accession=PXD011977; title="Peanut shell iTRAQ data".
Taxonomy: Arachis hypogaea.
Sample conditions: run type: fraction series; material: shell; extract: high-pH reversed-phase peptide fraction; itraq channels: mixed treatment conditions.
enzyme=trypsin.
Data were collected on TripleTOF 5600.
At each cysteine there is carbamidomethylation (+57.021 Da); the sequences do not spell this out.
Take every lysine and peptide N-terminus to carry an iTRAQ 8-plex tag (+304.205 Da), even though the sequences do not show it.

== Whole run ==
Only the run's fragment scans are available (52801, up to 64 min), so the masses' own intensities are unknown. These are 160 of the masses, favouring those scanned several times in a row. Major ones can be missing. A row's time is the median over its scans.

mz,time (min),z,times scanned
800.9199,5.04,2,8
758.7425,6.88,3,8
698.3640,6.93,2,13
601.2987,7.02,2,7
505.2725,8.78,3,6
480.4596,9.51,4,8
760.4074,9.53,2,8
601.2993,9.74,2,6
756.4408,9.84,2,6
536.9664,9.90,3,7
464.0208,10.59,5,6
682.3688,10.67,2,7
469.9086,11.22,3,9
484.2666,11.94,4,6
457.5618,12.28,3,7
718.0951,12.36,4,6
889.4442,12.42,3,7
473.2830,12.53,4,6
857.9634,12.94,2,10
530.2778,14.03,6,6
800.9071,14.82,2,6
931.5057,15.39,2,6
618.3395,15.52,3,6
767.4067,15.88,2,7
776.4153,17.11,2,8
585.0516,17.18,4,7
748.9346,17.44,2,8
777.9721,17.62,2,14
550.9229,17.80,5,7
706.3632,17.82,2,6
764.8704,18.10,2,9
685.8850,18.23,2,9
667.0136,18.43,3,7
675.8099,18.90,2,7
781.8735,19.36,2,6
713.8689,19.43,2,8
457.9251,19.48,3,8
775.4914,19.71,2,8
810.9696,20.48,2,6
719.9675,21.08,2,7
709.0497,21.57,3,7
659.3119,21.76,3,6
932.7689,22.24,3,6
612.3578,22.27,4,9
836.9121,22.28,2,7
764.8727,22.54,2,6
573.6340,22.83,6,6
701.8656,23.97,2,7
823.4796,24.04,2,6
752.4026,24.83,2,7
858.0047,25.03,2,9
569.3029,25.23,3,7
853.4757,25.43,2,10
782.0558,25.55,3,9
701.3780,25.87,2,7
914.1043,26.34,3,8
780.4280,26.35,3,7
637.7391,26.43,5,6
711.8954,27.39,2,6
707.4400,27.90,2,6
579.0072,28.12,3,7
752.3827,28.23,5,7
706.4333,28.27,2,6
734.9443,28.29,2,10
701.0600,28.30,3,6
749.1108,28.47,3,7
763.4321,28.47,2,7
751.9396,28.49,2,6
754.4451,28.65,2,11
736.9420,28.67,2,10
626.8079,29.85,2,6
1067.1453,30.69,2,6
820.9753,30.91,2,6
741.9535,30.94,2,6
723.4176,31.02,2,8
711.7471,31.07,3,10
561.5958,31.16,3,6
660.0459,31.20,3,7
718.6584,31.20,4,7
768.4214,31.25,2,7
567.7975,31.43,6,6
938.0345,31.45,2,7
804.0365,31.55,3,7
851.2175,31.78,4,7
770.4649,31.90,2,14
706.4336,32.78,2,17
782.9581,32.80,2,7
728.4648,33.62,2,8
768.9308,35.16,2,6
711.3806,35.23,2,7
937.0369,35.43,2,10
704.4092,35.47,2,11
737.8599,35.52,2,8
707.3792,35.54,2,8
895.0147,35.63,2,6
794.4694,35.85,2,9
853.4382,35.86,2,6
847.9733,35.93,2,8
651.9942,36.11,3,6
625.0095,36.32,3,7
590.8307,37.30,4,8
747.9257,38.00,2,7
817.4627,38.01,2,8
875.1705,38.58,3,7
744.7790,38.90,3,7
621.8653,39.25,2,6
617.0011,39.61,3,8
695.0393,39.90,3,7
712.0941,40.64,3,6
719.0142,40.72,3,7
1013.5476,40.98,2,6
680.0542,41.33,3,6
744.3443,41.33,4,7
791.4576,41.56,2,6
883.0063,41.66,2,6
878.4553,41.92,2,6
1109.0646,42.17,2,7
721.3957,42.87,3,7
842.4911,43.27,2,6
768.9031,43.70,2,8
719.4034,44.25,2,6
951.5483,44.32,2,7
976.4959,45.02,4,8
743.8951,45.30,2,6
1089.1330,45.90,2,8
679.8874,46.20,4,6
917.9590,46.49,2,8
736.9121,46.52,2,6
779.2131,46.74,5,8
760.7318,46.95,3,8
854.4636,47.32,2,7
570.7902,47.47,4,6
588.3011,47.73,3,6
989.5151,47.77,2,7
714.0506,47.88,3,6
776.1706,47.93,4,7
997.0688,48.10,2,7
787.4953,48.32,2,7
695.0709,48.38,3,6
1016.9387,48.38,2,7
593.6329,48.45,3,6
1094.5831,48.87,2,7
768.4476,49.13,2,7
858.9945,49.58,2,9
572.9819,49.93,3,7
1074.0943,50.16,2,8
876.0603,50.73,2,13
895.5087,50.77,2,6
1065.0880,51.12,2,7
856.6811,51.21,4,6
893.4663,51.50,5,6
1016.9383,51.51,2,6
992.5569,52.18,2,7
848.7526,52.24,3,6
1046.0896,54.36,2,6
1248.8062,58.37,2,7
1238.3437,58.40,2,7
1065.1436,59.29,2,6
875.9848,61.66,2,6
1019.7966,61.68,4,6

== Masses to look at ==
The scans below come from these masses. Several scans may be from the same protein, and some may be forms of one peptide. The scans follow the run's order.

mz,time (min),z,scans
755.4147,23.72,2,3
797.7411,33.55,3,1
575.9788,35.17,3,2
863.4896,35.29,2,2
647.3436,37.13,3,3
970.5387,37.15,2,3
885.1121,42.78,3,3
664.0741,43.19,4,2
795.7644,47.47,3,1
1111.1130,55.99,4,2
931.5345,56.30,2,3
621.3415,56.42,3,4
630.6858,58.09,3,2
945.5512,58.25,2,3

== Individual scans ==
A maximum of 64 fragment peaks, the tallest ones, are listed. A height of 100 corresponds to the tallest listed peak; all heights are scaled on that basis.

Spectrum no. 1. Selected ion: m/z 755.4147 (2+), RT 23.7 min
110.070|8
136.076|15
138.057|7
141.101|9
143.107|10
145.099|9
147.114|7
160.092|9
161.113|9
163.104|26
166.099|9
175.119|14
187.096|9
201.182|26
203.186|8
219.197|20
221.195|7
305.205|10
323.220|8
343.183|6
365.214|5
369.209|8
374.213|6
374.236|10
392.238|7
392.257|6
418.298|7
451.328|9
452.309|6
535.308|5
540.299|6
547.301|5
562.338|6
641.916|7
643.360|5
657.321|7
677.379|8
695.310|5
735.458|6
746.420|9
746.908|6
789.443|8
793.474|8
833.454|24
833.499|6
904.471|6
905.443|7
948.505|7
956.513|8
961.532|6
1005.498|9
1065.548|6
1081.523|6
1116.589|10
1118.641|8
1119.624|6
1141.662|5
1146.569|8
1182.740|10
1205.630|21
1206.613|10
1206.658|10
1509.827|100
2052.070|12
What each peak is:
175.119  y1+
948.505  y8+
1005.498  y9+
392.238  b1+
677.379  b4+
833.454  b6+
961.532  b7+
746.420  parent-H2O++
746.908  parent-NH3++
1509.827  parent+
Possible peptides:
- SIGN(deam)GVQFLNR (prob. 0.80)
- other (prob. 0.20)
Protein: Sucrose synthase (Ahy_A01g001757, A0A445EPP4), if the peptide is right

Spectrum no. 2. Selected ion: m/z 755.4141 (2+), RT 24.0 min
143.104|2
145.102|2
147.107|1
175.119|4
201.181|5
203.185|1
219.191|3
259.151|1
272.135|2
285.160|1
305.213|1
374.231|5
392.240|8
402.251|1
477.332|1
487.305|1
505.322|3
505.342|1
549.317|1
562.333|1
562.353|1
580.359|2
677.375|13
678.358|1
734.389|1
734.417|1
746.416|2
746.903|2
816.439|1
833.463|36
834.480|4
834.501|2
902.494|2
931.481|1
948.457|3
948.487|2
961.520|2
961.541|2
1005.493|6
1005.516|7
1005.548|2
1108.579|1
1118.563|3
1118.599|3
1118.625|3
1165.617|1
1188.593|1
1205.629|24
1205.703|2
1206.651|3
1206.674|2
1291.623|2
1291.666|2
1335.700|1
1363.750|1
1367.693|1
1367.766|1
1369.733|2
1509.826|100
What each peak is:
175.119  y1+
402.251  y3+
549.317  y4+
678.358  y5+
948.487  y8+
1005.516  y9+
1118.599  y10+
392.240  b1+
505.322  b2+
562.353  b3+
961.520  b7+
1108.579  b8+
1335.700  b10+
272.135  y2-NH3+
816.439  y7-H2O+
931.481  y8-NH3+
477.332  a2+
746.416  parent-H2O++
746.903  parent-NH3++
1509.826  parent+
305.213  cleaved tag
Possible peptides:
- SIGNGVEFLNR (prob. 0.99)
Protein: Sucrose synthase (Ahy_A01g001757, A0A445EPP4) (or a close relative)

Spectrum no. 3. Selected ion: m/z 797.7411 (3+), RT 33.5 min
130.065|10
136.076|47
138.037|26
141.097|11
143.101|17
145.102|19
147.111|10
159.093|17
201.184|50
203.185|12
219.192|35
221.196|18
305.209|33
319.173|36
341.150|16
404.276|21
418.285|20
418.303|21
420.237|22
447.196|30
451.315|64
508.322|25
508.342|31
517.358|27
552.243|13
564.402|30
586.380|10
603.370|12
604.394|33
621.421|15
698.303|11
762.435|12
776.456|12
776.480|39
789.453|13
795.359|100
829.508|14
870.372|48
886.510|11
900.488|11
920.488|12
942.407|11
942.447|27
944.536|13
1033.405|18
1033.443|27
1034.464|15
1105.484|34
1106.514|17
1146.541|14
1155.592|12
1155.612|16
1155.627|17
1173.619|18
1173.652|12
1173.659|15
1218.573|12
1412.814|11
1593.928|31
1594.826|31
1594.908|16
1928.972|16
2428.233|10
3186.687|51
What each peak is:
319.173  y3+
698.303  y6+
795.359  y7+
942.447  y8+
1105.484  y9+
1218.573  y10+
418.303  b1+
517.358  b2+
604.394  b3+
829.508  b6+
944.536  b7+
1173.652  b9+
341.150  y6-NH3++
586.380  b3-H2O+
1155.627  b9-H2O+
136.076  immonium Y
Possible peptides:
- IVSPGADQTIYFPYTDGSR (prob. 0.99)
Protein: Sucrose synthase (Ahy_A01g001757, A0A445EPP4)

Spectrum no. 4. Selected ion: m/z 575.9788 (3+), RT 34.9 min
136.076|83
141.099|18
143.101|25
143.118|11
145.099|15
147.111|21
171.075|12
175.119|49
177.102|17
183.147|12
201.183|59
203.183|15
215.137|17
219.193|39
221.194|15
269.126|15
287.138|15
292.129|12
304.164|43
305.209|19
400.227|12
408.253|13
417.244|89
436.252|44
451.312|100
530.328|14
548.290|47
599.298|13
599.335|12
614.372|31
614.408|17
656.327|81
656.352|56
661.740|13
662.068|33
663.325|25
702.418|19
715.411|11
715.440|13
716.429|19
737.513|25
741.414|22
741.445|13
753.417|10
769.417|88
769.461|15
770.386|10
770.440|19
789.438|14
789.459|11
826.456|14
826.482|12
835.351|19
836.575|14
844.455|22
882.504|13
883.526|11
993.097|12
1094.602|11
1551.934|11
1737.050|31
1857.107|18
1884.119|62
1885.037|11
What each peak is:
451.312  y1+
614.372  y2+
715.440  y3+
844.455  y4+
436.252  b1+
656.327  b3+
769.417  b4+
882.504  b5+
826.456  y4-H2O+
1094.602  b7-H2O+
408.253  a1+
136.076  immonium Y
305.209  cleaved tag
Possible peptides:
- MYGLIETYK (prob. 0.99)
Protein: Sucrose synthase (Ahy_A01g001757, A0A445EPP4)

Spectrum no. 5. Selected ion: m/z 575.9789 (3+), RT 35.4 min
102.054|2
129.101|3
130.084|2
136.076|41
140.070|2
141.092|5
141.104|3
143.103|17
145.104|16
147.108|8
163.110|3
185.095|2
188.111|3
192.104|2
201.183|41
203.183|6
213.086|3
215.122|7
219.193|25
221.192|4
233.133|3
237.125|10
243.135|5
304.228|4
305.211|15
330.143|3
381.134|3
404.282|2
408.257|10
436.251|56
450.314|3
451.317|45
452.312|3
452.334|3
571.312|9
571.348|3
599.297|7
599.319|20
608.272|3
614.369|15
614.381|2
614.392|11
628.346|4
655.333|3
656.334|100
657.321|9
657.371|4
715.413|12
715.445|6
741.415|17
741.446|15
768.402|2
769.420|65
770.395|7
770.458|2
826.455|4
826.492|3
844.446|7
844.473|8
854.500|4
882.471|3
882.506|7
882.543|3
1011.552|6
The same precursor as scan 4 and at about the same time. Recurring here: scan 4's b1+, b3+, b4+, b5+, y1+, y2+ and y4+.
What each peak is:
451.317  y1+
614.381  y2+
844.473  y4+
436.251  b1+
599.319  b2+
656.334  b3+
769.420  b4+
882.506  b5+
1011.552  b6+
826.455  y4-H2O+
408.257  a1+
628.346  a3+
243.135  internal IE
102.054  immonium E
136.076  immonium Y
305.211  cleaved tag
Possible peptides:
- MYGLIETYK (prob. 0.99)
Protein: Sucrose synthase (Ahy_A01g001757, A0A445EPP4)

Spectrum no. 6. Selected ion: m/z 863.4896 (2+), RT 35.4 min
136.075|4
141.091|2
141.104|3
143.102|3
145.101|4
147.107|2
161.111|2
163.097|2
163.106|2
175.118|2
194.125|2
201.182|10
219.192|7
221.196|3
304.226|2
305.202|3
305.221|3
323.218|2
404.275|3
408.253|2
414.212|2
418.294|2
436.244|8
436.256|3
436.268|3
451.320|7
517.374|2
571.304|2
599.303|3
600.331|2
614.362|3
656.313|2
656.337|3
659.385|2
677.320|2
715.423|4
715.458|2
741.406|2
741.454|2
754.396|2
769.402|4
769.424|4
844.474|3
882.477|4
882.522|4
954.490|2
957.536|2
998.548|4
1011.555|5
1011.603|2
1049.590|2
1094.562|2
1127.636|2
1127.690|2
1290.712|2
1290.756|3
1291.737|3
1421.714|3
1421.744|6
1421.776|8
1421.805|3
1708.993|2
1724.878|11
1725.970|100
Same neutral mass as scan 5, at another charge and at about the same time. Shared peaks include that scan's b1+, b3+, b4+, b5+, b6+, y1+ and y4+.
What each peak is:
451.320  y1+
715.423  y3+
844.474  y4+
1290.712  y8+
436.256  b1+
656.337  b3+
769.424  b4+
882.522  b5+
1011.555  b6+
408.253  a1+
1725.970  parent+
136.075  immonium Y
Possible peptides:
- MYGLIETYK (prob. 0.90)
Protein: Sucrose synthase (Ahy_A01g001757, A0A445EPP4)

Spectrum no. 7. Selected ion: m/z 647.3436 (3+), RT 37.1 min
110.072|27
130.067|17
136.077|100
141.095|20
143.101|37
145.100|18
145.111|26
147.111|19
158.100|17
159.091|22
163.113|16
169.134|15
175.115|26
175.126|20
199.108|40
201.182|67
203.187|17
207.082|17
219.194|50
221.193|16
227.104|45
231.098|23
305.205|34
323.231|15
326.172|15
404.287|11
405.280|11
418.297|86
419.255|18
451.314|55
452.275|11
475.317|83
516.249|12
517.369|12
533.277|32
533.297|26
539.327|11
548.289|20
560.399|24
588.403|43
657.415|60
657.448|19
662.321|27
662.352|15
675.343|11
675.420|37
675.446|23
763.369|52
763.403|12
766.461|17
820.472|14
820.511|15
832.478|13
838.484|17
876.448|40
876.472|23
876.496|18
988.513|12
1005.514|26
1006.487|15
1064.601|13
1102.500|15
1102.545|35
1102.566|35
What each peak is:
533.277  y4+
662.321  y5+
763.369  y6+
876.472  y7+
1005.514  y8+
1102.566  y9+
418.297  b1+
475.317  b2+
588.403  b3+
675.446  b4+
838.484  b5+
1064.601  b7+
657.415  b4-H2O+
820.472  b5-H2O+
560.399  a3+
136.077  immonium Y
Possible peptides:
- LGISYPELTEMQVR (prob. 0.99)
Protein: Pyruvate, phosphate dikinase (Ahy_B01g055796, A0A445AX60)

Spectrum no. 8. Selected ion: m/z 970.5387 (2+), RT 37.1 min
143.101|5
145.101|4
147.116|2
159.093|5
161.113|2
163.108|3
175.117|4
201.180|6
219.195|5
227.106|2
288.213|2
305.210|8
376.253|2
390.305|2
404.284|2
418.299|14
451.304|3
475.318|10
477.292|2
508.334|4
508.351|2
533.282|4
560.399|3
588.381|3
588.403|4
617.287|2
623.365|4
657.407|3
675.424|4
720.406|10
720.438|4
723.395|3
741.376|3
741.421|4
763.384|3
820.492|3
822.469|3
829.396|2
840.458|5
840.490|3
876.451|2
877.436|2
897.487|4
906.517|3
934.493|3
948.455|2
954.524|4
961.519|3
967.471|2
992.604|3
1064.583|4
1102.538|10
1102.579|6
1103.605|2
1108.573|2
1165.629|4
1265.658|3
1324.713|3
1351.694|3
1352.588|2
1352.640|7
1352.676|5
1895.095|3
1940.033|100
Same neutral mass as scan 7, at another charge and at about the same time. The peaks in common include that scan's b1+, b2+, b3+, b7+, y4+ and y6+.
What each peak is:
175.117  y1+
533.282  y4+
763.384  y6+
876.451  y7+
1102.538  y9+
1352.640  y11+
418.299  b1+
475.318  b2+
588.403  b3+
675.424  b4+
1064.583  b7+
657.407  b4-H2O+
820.492  b5-H2O+
390.305  a1+
560.399  a3+
961.519  parent-H2O++
1940.033  parent+
305.210  cleaved tag
Possible peptides:
- LGISYPELTEMQVR (prob. 0.99)
Protein: Pyruvate, phosphate dikinase (Ahy_B01g055796, A0A445AX60)

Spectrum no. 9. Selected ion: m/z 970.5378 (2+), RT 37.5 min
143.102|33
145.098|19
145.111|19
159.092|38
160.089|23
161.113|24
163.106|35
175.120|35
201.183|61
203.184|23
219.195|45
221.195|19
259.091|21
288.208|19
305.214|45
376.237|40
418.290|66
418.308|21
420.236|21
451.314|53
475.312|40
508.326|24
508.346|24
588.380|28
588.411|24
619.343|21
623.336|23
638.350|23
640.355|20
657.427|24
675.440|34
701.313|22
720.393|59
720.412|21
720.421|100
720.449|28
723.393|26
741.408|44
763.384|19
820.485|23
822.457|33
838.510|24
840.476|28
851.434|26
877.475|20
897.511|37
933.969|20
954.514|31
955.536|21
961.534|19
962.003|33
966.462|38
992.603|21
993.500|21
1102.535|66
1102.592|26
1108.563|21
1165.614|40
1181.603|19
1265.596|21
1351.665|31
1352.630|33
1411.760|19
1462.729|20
Same precursor as scan 8 and at about the same time. Shared peaks include scan 8's b1+, b2+, b3+, b4+, y1+, y6+, y9+ and y11+.
What each peak is:
175.120  y1+
763.384  y6+
1102.535  y9+
1265.596  y10+
1352.630  y11+
418.290  b1+
475.312  b2+
588.411  b3+
675.440  b4+
838.510  b5+
657.427  b4-H2O+
820.485  b5-H2O+
961.534  parent-H2O++
962.003  parent-NH3++
701.313  internal PELTEM
305.214  cleaved tag
Possible peptides:
- LGISYPELTEMQVR (prob. 0.99)
Protein: Pyruvate, phosphate dikinase (Ahy_B01g055796, A0A445AX60)

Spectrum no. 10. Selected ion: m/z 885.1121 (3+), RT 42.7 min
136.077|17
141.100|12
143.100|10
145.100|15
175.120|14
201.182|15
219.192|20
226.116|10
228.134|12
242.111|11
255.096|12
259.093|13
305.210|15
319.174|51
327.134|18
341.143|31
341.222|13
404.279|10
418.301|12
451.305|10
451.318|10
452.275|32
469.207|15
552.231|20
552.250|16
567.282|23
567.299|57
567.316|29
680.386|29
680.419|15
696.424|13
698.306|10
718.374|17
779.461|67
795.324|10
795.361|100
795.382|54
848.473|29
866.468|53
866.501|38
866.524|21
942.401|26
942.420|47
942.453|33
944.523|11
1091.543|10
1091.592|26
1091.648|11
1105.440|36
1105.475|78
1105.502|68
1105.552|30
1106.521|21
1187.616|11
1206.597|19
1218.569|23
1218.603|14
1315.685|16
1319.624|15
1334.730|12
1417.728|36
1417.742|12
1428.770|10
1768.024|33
Against scan 3, the neutral mass is about 262.11 Da heavier. Shared peaks include that scan's y3+, y6+, y7+, y9+ and y10+. Moved by the same mass: scan 3's b2+ to 779.461 (b4+ here), b3+ to 866.501 (b5+ here).
What each peak is:
175.120  y1+
319.174  y3+
698.306  y6+
795.361  y7+
942.420  y8+
1105.502  y9+
1218.569  y10+
1319.624  y11+
452.275  b1+
567.316  b2+
680.386  b3+
779.461  b4+
866.501  b5+
1091.592  b8+
341.143  y6-NH3++
848.473  b5-H2O+
1417.728  b11-H2O+
226.116  internal PGA
242.111  internal SPG
469.207  internal PGADQ
136.077  immonium Y
305.210  cleaved tag
Possible peptides:
- FN(deam)IVSPGADQTIYFPYTDGSR (prob. 0.99)
Protein: Sucrose synthase (Ahy_A01g001757, A0A445EPP4)

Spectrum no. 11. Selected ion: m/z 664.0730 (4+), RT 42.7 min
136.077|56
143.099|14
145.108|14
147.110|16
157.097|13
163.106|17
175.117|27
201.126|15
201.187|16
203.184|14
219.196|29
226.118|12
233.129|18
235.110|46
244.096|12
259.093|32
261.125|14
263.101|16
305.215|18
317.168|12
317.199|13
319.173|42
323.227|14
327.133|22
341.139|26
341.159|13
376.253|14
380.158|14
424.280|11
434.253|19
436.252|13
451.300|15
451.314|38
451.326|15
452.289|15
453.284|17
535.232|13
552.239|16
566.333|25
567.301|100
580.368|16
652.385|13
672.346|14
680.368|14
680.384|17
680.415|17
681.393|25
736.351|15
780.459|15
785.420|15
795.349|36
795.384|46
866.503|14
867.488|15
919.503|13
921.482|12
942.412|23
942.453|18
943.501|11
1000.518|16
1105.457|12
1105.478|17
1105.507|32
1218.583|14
Same neutral mass as scan 10, in a different charge state and at about the same time. The peaks in common include that scan's b3+, b5+, y1+, y3+, y7+, y9+ and y10+.
What each peak is:
175.117  y1+
319.173  y3+
795.349  y7+
1105.507  y9+
1218.583  y10+
452.289  b1+
567.301  b2+
680.384  b3+
866.503  b5+
341.139  y6-NH3++
424.280  a1+
652.385  a3+
226.118  internal PGA
136.077  immonium Y
305.215  cleaved tag
Possible peptides:
- FN(deam)IVSPGADQTIYFPYTDGSR (prob. 0.50)
- other (prob. 0.50)
Protein: Sucrose synthase (Ahy_A01g001757, A0A445EPP4), if the peptide is right

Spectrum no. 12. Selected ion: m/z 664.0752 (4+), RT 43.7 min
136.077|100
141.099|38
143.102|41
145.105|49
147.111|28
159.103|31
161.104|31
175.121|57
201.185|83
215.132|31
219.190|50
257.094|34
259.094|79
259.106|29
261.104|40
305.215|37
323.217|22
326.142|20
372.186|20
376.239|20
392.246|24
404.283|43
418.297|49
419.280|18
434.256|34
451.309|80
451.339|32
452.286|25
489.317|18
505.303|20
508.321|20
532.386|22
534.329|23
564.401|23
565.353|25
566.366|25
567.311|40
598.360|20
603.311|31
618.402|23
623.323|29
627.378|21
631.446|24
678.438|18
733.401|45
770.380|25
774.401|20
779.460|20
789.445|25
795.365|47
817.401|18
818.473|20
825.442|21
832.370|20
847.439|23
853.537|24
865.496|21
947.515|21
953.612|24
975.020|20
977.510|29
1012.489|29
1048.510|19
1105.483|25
The same neutral mass as scan 10, at another charge. Shared peaks include scan 10's b1+, b2+, b4+, y1+, y7+ and y9+.
What each peak is:
175.121  y1+
795.365  y7+
1105.483  y9+
452.286  b1+
567.311  b2+
779.460  b4+
136.077  immonium Y
305.215  cleaved tag
Possible peptides:
- FN(deam)IVSPGADQTIYFPYTDGSR (prob. 0.55)
- other (prob. 0.45)
Protein: Sucrose synthase (Ahy_A01g001757, A0A445EPP4), if the peptide is right

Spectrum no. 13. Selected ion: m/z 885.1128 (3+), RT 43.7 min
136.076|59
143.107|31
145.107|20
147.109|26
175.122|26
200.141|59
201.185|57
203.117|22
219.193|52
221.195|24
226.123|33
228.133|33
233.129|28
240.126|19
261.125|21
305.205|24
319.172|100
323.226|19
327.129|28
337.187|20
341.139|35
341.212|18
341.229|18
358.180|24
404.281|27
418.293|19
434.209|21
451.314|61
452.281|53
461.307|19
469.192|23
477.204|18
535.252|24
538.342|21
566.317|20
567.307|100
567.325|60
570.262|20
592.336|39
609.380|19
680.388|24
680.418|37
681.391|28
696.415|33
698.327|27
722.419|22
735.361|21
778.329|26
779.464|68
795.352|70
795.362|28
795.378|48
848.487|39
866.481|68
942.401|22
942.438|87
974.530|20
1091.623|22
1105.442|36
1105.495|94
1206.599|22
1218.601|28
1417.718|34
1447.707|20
The same precursor as scan 10. Recurring here: that scan's b2+, b3+, b4+, y1+, y3+, y7+, y8+ and y9+.
What each peak is:
175.122  y1+
319.172  y3+
535.252  y5+
795.362  y7+
942.438  y8+
1105.495  y9+
1218.601  y10+
1447.707  y12+
452.281  b1+
567.307  b2+
680.388  b3+
779.464  b4+
866.481  b5+
1091.623  b8+
341.139  y6-NH3++
778.329  y7-NH3+
848.487  b5-H2O+
1417.718  b11-H2O+
233.129  internal PY-CO
261.125  internal PY
136.076  immonium Y
Possible peptides:
- FN(deam)IVSPGADQTIYFPYTDGSR (prob. 0.99)
Protein: Sucrose synthase (Ahy_A01g001757, A0A445EPP4)

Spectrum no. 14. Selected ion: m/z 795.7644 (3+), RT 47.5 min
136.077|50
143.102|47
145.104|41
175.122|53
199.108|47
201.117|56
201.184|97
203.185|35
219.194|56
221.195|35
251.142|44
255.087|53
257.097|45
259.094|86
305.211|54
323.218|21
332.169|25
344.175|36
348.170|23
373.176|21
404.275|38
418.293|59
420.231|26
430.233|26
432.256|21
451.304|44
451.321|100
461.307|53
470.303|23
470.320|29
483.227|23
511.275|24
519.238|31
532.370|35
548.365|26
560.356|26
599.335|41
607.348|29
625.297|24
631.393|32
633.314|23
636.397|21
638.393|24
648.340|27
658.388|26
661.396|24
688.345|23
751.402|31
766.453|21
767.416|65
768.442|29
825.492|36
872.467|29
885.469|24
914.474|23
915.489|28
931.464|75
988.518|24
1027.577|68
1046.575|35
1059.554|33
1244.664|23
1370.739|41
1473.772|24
What each peak is:
175.122  y1+
432.256  y4+
1059.554  y10+
418.293  b1+
638.393  b3+
767.416  b4+
1027.577  b6+
914.474  y9-NH3+
136.077  immonium Y
305.211  cleaved tag
Possible peptides:
- LYGEFLINAQGEDVVSGIR isolated at M+1 (prob. 0.55)
- LYGEFLIN(deam)AQGEDVVSGIR (prob. 0.05)
- other (prob. 0.40)
A deamidated peptide is hard to tell from a heavier isotope of the unmodified one.
Protein: Pyruvate, phosphate dikinase (Ahy_B01g055796, A0A445AX60), if the peptide is right

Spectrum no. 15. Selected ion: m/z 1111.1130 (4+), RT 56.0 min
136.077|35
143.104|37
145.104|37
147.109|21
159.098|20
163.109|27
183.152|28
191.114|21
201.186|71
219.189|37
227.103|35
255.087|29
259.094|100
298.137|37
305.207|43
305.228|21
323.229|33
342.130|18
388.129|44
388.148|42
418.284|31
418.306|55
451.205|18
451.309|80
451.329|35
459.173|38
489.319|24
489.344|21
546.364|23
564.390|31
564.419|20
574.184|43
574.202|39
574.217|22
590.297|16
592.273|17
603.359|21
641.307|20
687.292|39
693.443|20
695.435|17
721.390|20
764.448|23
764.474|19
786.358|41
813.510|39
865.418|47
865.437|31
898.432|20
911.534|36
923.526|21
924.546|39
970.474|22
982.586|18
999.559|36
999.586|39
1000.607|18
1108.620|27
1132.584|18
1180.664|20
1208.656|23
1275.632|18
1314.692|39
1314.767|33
What each peak is: none
Possible peptides: none found

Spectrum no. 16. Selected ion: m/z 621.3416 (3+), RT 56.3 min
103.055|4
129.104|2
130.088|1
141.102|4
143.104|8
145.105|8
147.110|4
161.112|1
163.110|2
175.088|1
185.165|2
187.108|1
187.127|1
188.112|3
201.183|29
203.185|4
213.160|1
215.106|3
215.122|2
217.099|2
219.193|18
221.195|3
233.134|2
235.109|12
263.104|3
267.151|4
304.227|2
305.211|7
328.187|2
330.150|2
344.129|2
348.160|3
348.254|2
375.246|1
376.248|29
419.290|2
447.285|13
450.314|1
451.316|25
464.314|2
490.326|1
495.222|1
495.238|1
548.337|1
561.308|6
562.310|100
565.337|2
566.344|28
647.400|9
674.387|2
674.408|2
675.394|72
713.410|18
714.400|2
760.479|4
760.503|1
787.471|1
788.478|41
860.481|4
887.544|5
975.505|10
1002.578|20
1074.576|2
What each peak is:
451.316  y1+
566.344  y2+
713.410  y3+
860.481  y4+
975.505  y5+
1074.576  y6+
376.248  b1+
447.285  b2+
562.310  b3+
675.394  b4+
788.478  b5+
887.544  b6+
1002.578  b7+
548.337  y2-H2O+
348.254  a1+
419.290  a2+
647.400  a4+
760.479  a5+
185.165  internal LV-CO
213.160  internal LV
328.187  internal LVD
305.211  cleaved tag
Possible peptides:
- AADLLVDFFDK (prob. 0.99)
Protein: Sucrose synthase (Ahy_A01g001757, A0A445EPP4)

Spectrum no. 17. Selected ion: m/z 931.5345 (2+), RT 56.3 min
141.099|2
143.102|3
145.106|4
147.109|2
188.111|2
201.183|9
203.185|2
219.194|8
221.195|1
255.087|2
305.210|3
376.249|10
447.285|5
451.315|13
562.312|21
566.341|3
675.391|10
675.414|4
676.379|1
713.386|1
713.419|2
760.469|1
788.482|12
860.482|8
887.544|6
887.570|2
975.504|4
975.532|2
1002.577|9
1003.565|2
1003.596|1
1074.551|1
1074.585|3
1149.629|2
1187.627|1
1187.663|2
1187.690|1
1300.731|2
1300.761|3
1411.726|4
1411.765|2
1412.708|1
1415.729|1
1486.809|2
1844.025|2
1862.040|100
The same neutral mass as scan 16, at another charge and at about the same time. Shared peaks include that scan's b6+, b7+, y1+, y2+, y3+, y4+, y5+ and y6+.
What each peak is:
451.315  y1+
566.341  y2+
713.419  y3+
860.482  y4+
975.504  y5+
1074.585  y6+
1187.663  y7+
1300.731  y8+
1486.809  y10+
376.249  b1+
447.285  b2+
562.312  b3+
675.391  b4+
788.482  b5+
887.544  b6+
1002.577  b7+
1149.629  b8+
1411.726  b10+
1862.040  parent+
305.210  cleaved tag
Possible peptides:
- AADLLVDFFDK (prob. 0.99)
Protein: Sucrose synthase (Ahy_A01g001757, A0A445EPP4)

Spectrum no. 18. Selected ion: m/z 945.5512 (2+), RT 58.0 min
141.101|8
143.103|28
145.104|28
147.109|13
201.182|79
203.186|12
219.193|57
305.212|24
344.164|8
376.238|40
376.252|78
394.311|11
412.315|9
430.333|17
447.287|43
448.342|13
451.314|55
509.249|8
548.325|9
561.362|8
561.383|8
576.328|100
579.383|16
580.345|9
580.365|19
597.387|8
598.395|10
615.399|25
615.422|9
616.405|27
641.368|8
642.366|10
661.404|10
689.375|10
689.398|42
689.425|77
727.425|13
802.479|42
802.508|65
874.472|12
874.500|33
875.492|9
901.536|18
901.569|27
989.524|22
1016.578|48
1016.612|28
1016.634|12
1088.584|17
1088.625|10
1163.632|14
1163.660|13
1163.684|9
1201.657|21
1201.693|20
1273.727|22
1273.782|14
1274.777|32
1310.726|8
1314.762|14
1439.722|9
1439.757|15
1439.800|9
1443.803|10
What each peak is:
451.314  y1+
580.365  y2+
727.425  y3+
874.500  y4+
989.524  y5+
1088.584  y6+
1201.693  y7+
1314.762  y8+
1443.803  y9+
376.252  b1+
447.287  b2+
576.328  b3+
689.425  b4+
802.508  b5+
901.569  b6+
1016.578  b7+
1163.660  b8+
1310.726  b9+
1439.757  b10+
548.325  a3+
305.212  cleaved tag
Possible peptides:
- AAEILVDFFEK (prob. 0.99)
Protein: a variant or close relative of Sucrose synthase (Ahy_A01g001757, A0A445EPP4)

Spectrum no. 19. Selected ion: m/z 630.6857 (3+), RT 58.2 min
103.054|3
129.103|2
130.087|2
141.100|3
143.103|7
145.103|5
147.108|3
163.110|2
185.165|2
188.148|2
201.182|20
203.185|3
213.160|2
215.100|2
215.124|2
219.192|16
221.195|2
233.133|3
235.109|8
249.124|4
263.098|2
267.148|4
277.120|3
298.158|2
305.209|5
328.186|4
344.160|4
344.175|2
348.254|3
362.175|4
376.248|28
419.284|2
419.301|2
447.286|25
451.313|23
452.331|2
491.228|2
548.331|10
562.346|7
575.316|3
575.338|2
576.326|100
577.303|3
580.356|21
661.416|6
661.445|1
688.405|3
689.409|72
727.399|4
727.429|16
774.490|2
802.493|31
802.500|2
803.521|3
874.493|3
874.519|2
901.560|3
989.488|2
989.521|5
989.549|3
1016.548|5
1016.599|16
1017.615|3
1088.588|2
The same neutral mass as scan 18, at another charge and at about the same time. The peaks in common include that scan's b6+, b7+, y1+, y2+, y3+, y4+, y5+ and y6+.
What each peak is:
451.313  y1+
580.356  y2+
727.429  y3+
874.493  y4+
989.521  y5+
1088.588  y6+
376.248  b1+
447.286  b2+
576.326  b3+
689.409  b4+
802.500  b5+
901.560  b6+
1016.599  b7+
562.346  y2-H2O+
348.254  a1+
548.331  a3+
661.416  a4+
185.165  internal LV-CO
213.160  internal LV
215.100  internal VD
328.186  internal LVD
305.209  cleaved tag
Possible peptides:
- AAEILVDFFEK (prob. 0.99)
Protein: a variant or close relative of Sucrose synthase (Ahy_A01g001757, A0A445EPP4)

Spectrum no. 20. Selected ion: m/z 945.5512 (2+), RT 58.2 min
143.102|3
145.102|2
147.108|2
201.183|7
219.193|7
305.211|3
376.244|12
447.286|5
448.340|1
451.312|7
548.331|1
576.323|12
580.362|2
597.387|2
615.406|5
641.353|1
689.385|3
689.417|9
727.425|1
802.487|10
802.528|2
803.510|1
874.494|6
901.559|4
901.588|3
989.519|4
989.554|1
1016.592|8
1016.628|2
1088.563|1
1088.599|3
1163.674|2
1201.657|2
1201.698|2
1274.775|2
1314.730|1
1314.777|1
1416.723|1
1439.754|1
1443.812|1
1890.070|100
Same precursor as scan 18 and at about the same time. Recurring here: scan 18's y1+, y2+, y3+, y4+, y5+, y6+, y8+ and y9+.
What each peak is:
451.312  y1+
580.362  y2+
727.425  y3+
874.494  y4+
989.519  y5+
1088.599  y6+
1201.657  y7+
1314.777  y8+
1443.812  y9+
376.244  b1+
447.286  b2+
576.323  b3+
689.417  b4+
802.487  b5+
901.559  b6+
1016.592  b7+
1163.674  b8+
1439.754  b10+
548.331  a3+
1890.070  parent+
305.211  cleaved tag
Possible peptides:
- AAEILVDFFEK (prob. 0.99)
Protein: a variant or close relative of Sucrose synthase (Ahy_A01g001757, A0A445EPP4)

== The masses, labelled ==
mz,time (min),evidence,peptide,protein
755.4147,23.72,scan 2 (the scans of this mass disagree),SIGNGVEFLNR,Sucrose synthase (A0A445EPP4) (or a close relative)
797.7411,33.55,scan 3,IVSPGADQTIYFPYTDGSR,Sucrose synthase (A0A445EPP4)
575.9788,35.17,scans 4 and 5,MYGLIETYK,Sucrose synthase (A0A445EPP4)
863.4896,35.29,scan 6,MYGLIETYK,Sucrose synthase (A0A445EPP4)
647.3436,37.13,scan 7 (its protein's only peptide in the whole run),LGISYPELTEMQVR,"Pyruvate, phosphate dikinase (A0A445AX60) (rests on one peptide)"
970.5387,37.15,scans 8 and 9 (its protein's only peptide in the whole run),LGISYPELTEMQVR,"Pyruvate, phosphate dikinase (A0A445AX60) (rests on one peptide)"
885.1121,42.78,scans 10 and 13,FN(deam)IVSPGADQTIYFPYTDGSR,Sucrose synthase (A0A445EPP4)
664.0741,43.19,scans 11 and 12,FN(deam)IVSPGADQTIYFPYTDGSR (uncertain),"Sucrose synthase (A0A445EPP4), if the peptide is right"
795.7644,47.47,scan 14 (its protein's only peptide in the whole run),LYGEFLINAQGEDVVSGIR isolated at M+1 (uncertain),"Pyruvate, phosphate dikinase (A0A445AX60), if the peptide is right (rests on one peptide)"
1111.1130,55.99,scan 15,unknown,-
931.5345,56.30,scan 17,AADLLVDFFDK,Sucrose synthase (A0A445EPP4)
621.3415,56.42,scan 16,AADLLVDFFDK,Sucrose synthase (A0A445EPP4)
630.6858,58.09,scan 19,AAEILVDFFEK,a variant or close relative of Sucrose synthase (A0A445EPP4)
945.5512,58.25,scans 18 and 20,AAEILVDFFEK,a variant or close relative of Sucrose synthase (A0A445EPP4)

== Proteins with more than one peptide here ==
- Scans 2, 3, 4, 5, 6, 10, 13, 16, 17, 18, 19 and 20: 6 peptides of Sucrose synthase (Ahy_A01g001757, A0A445EPP4) or of its close relatives. Scans 1, 11 and 12 may belong here too.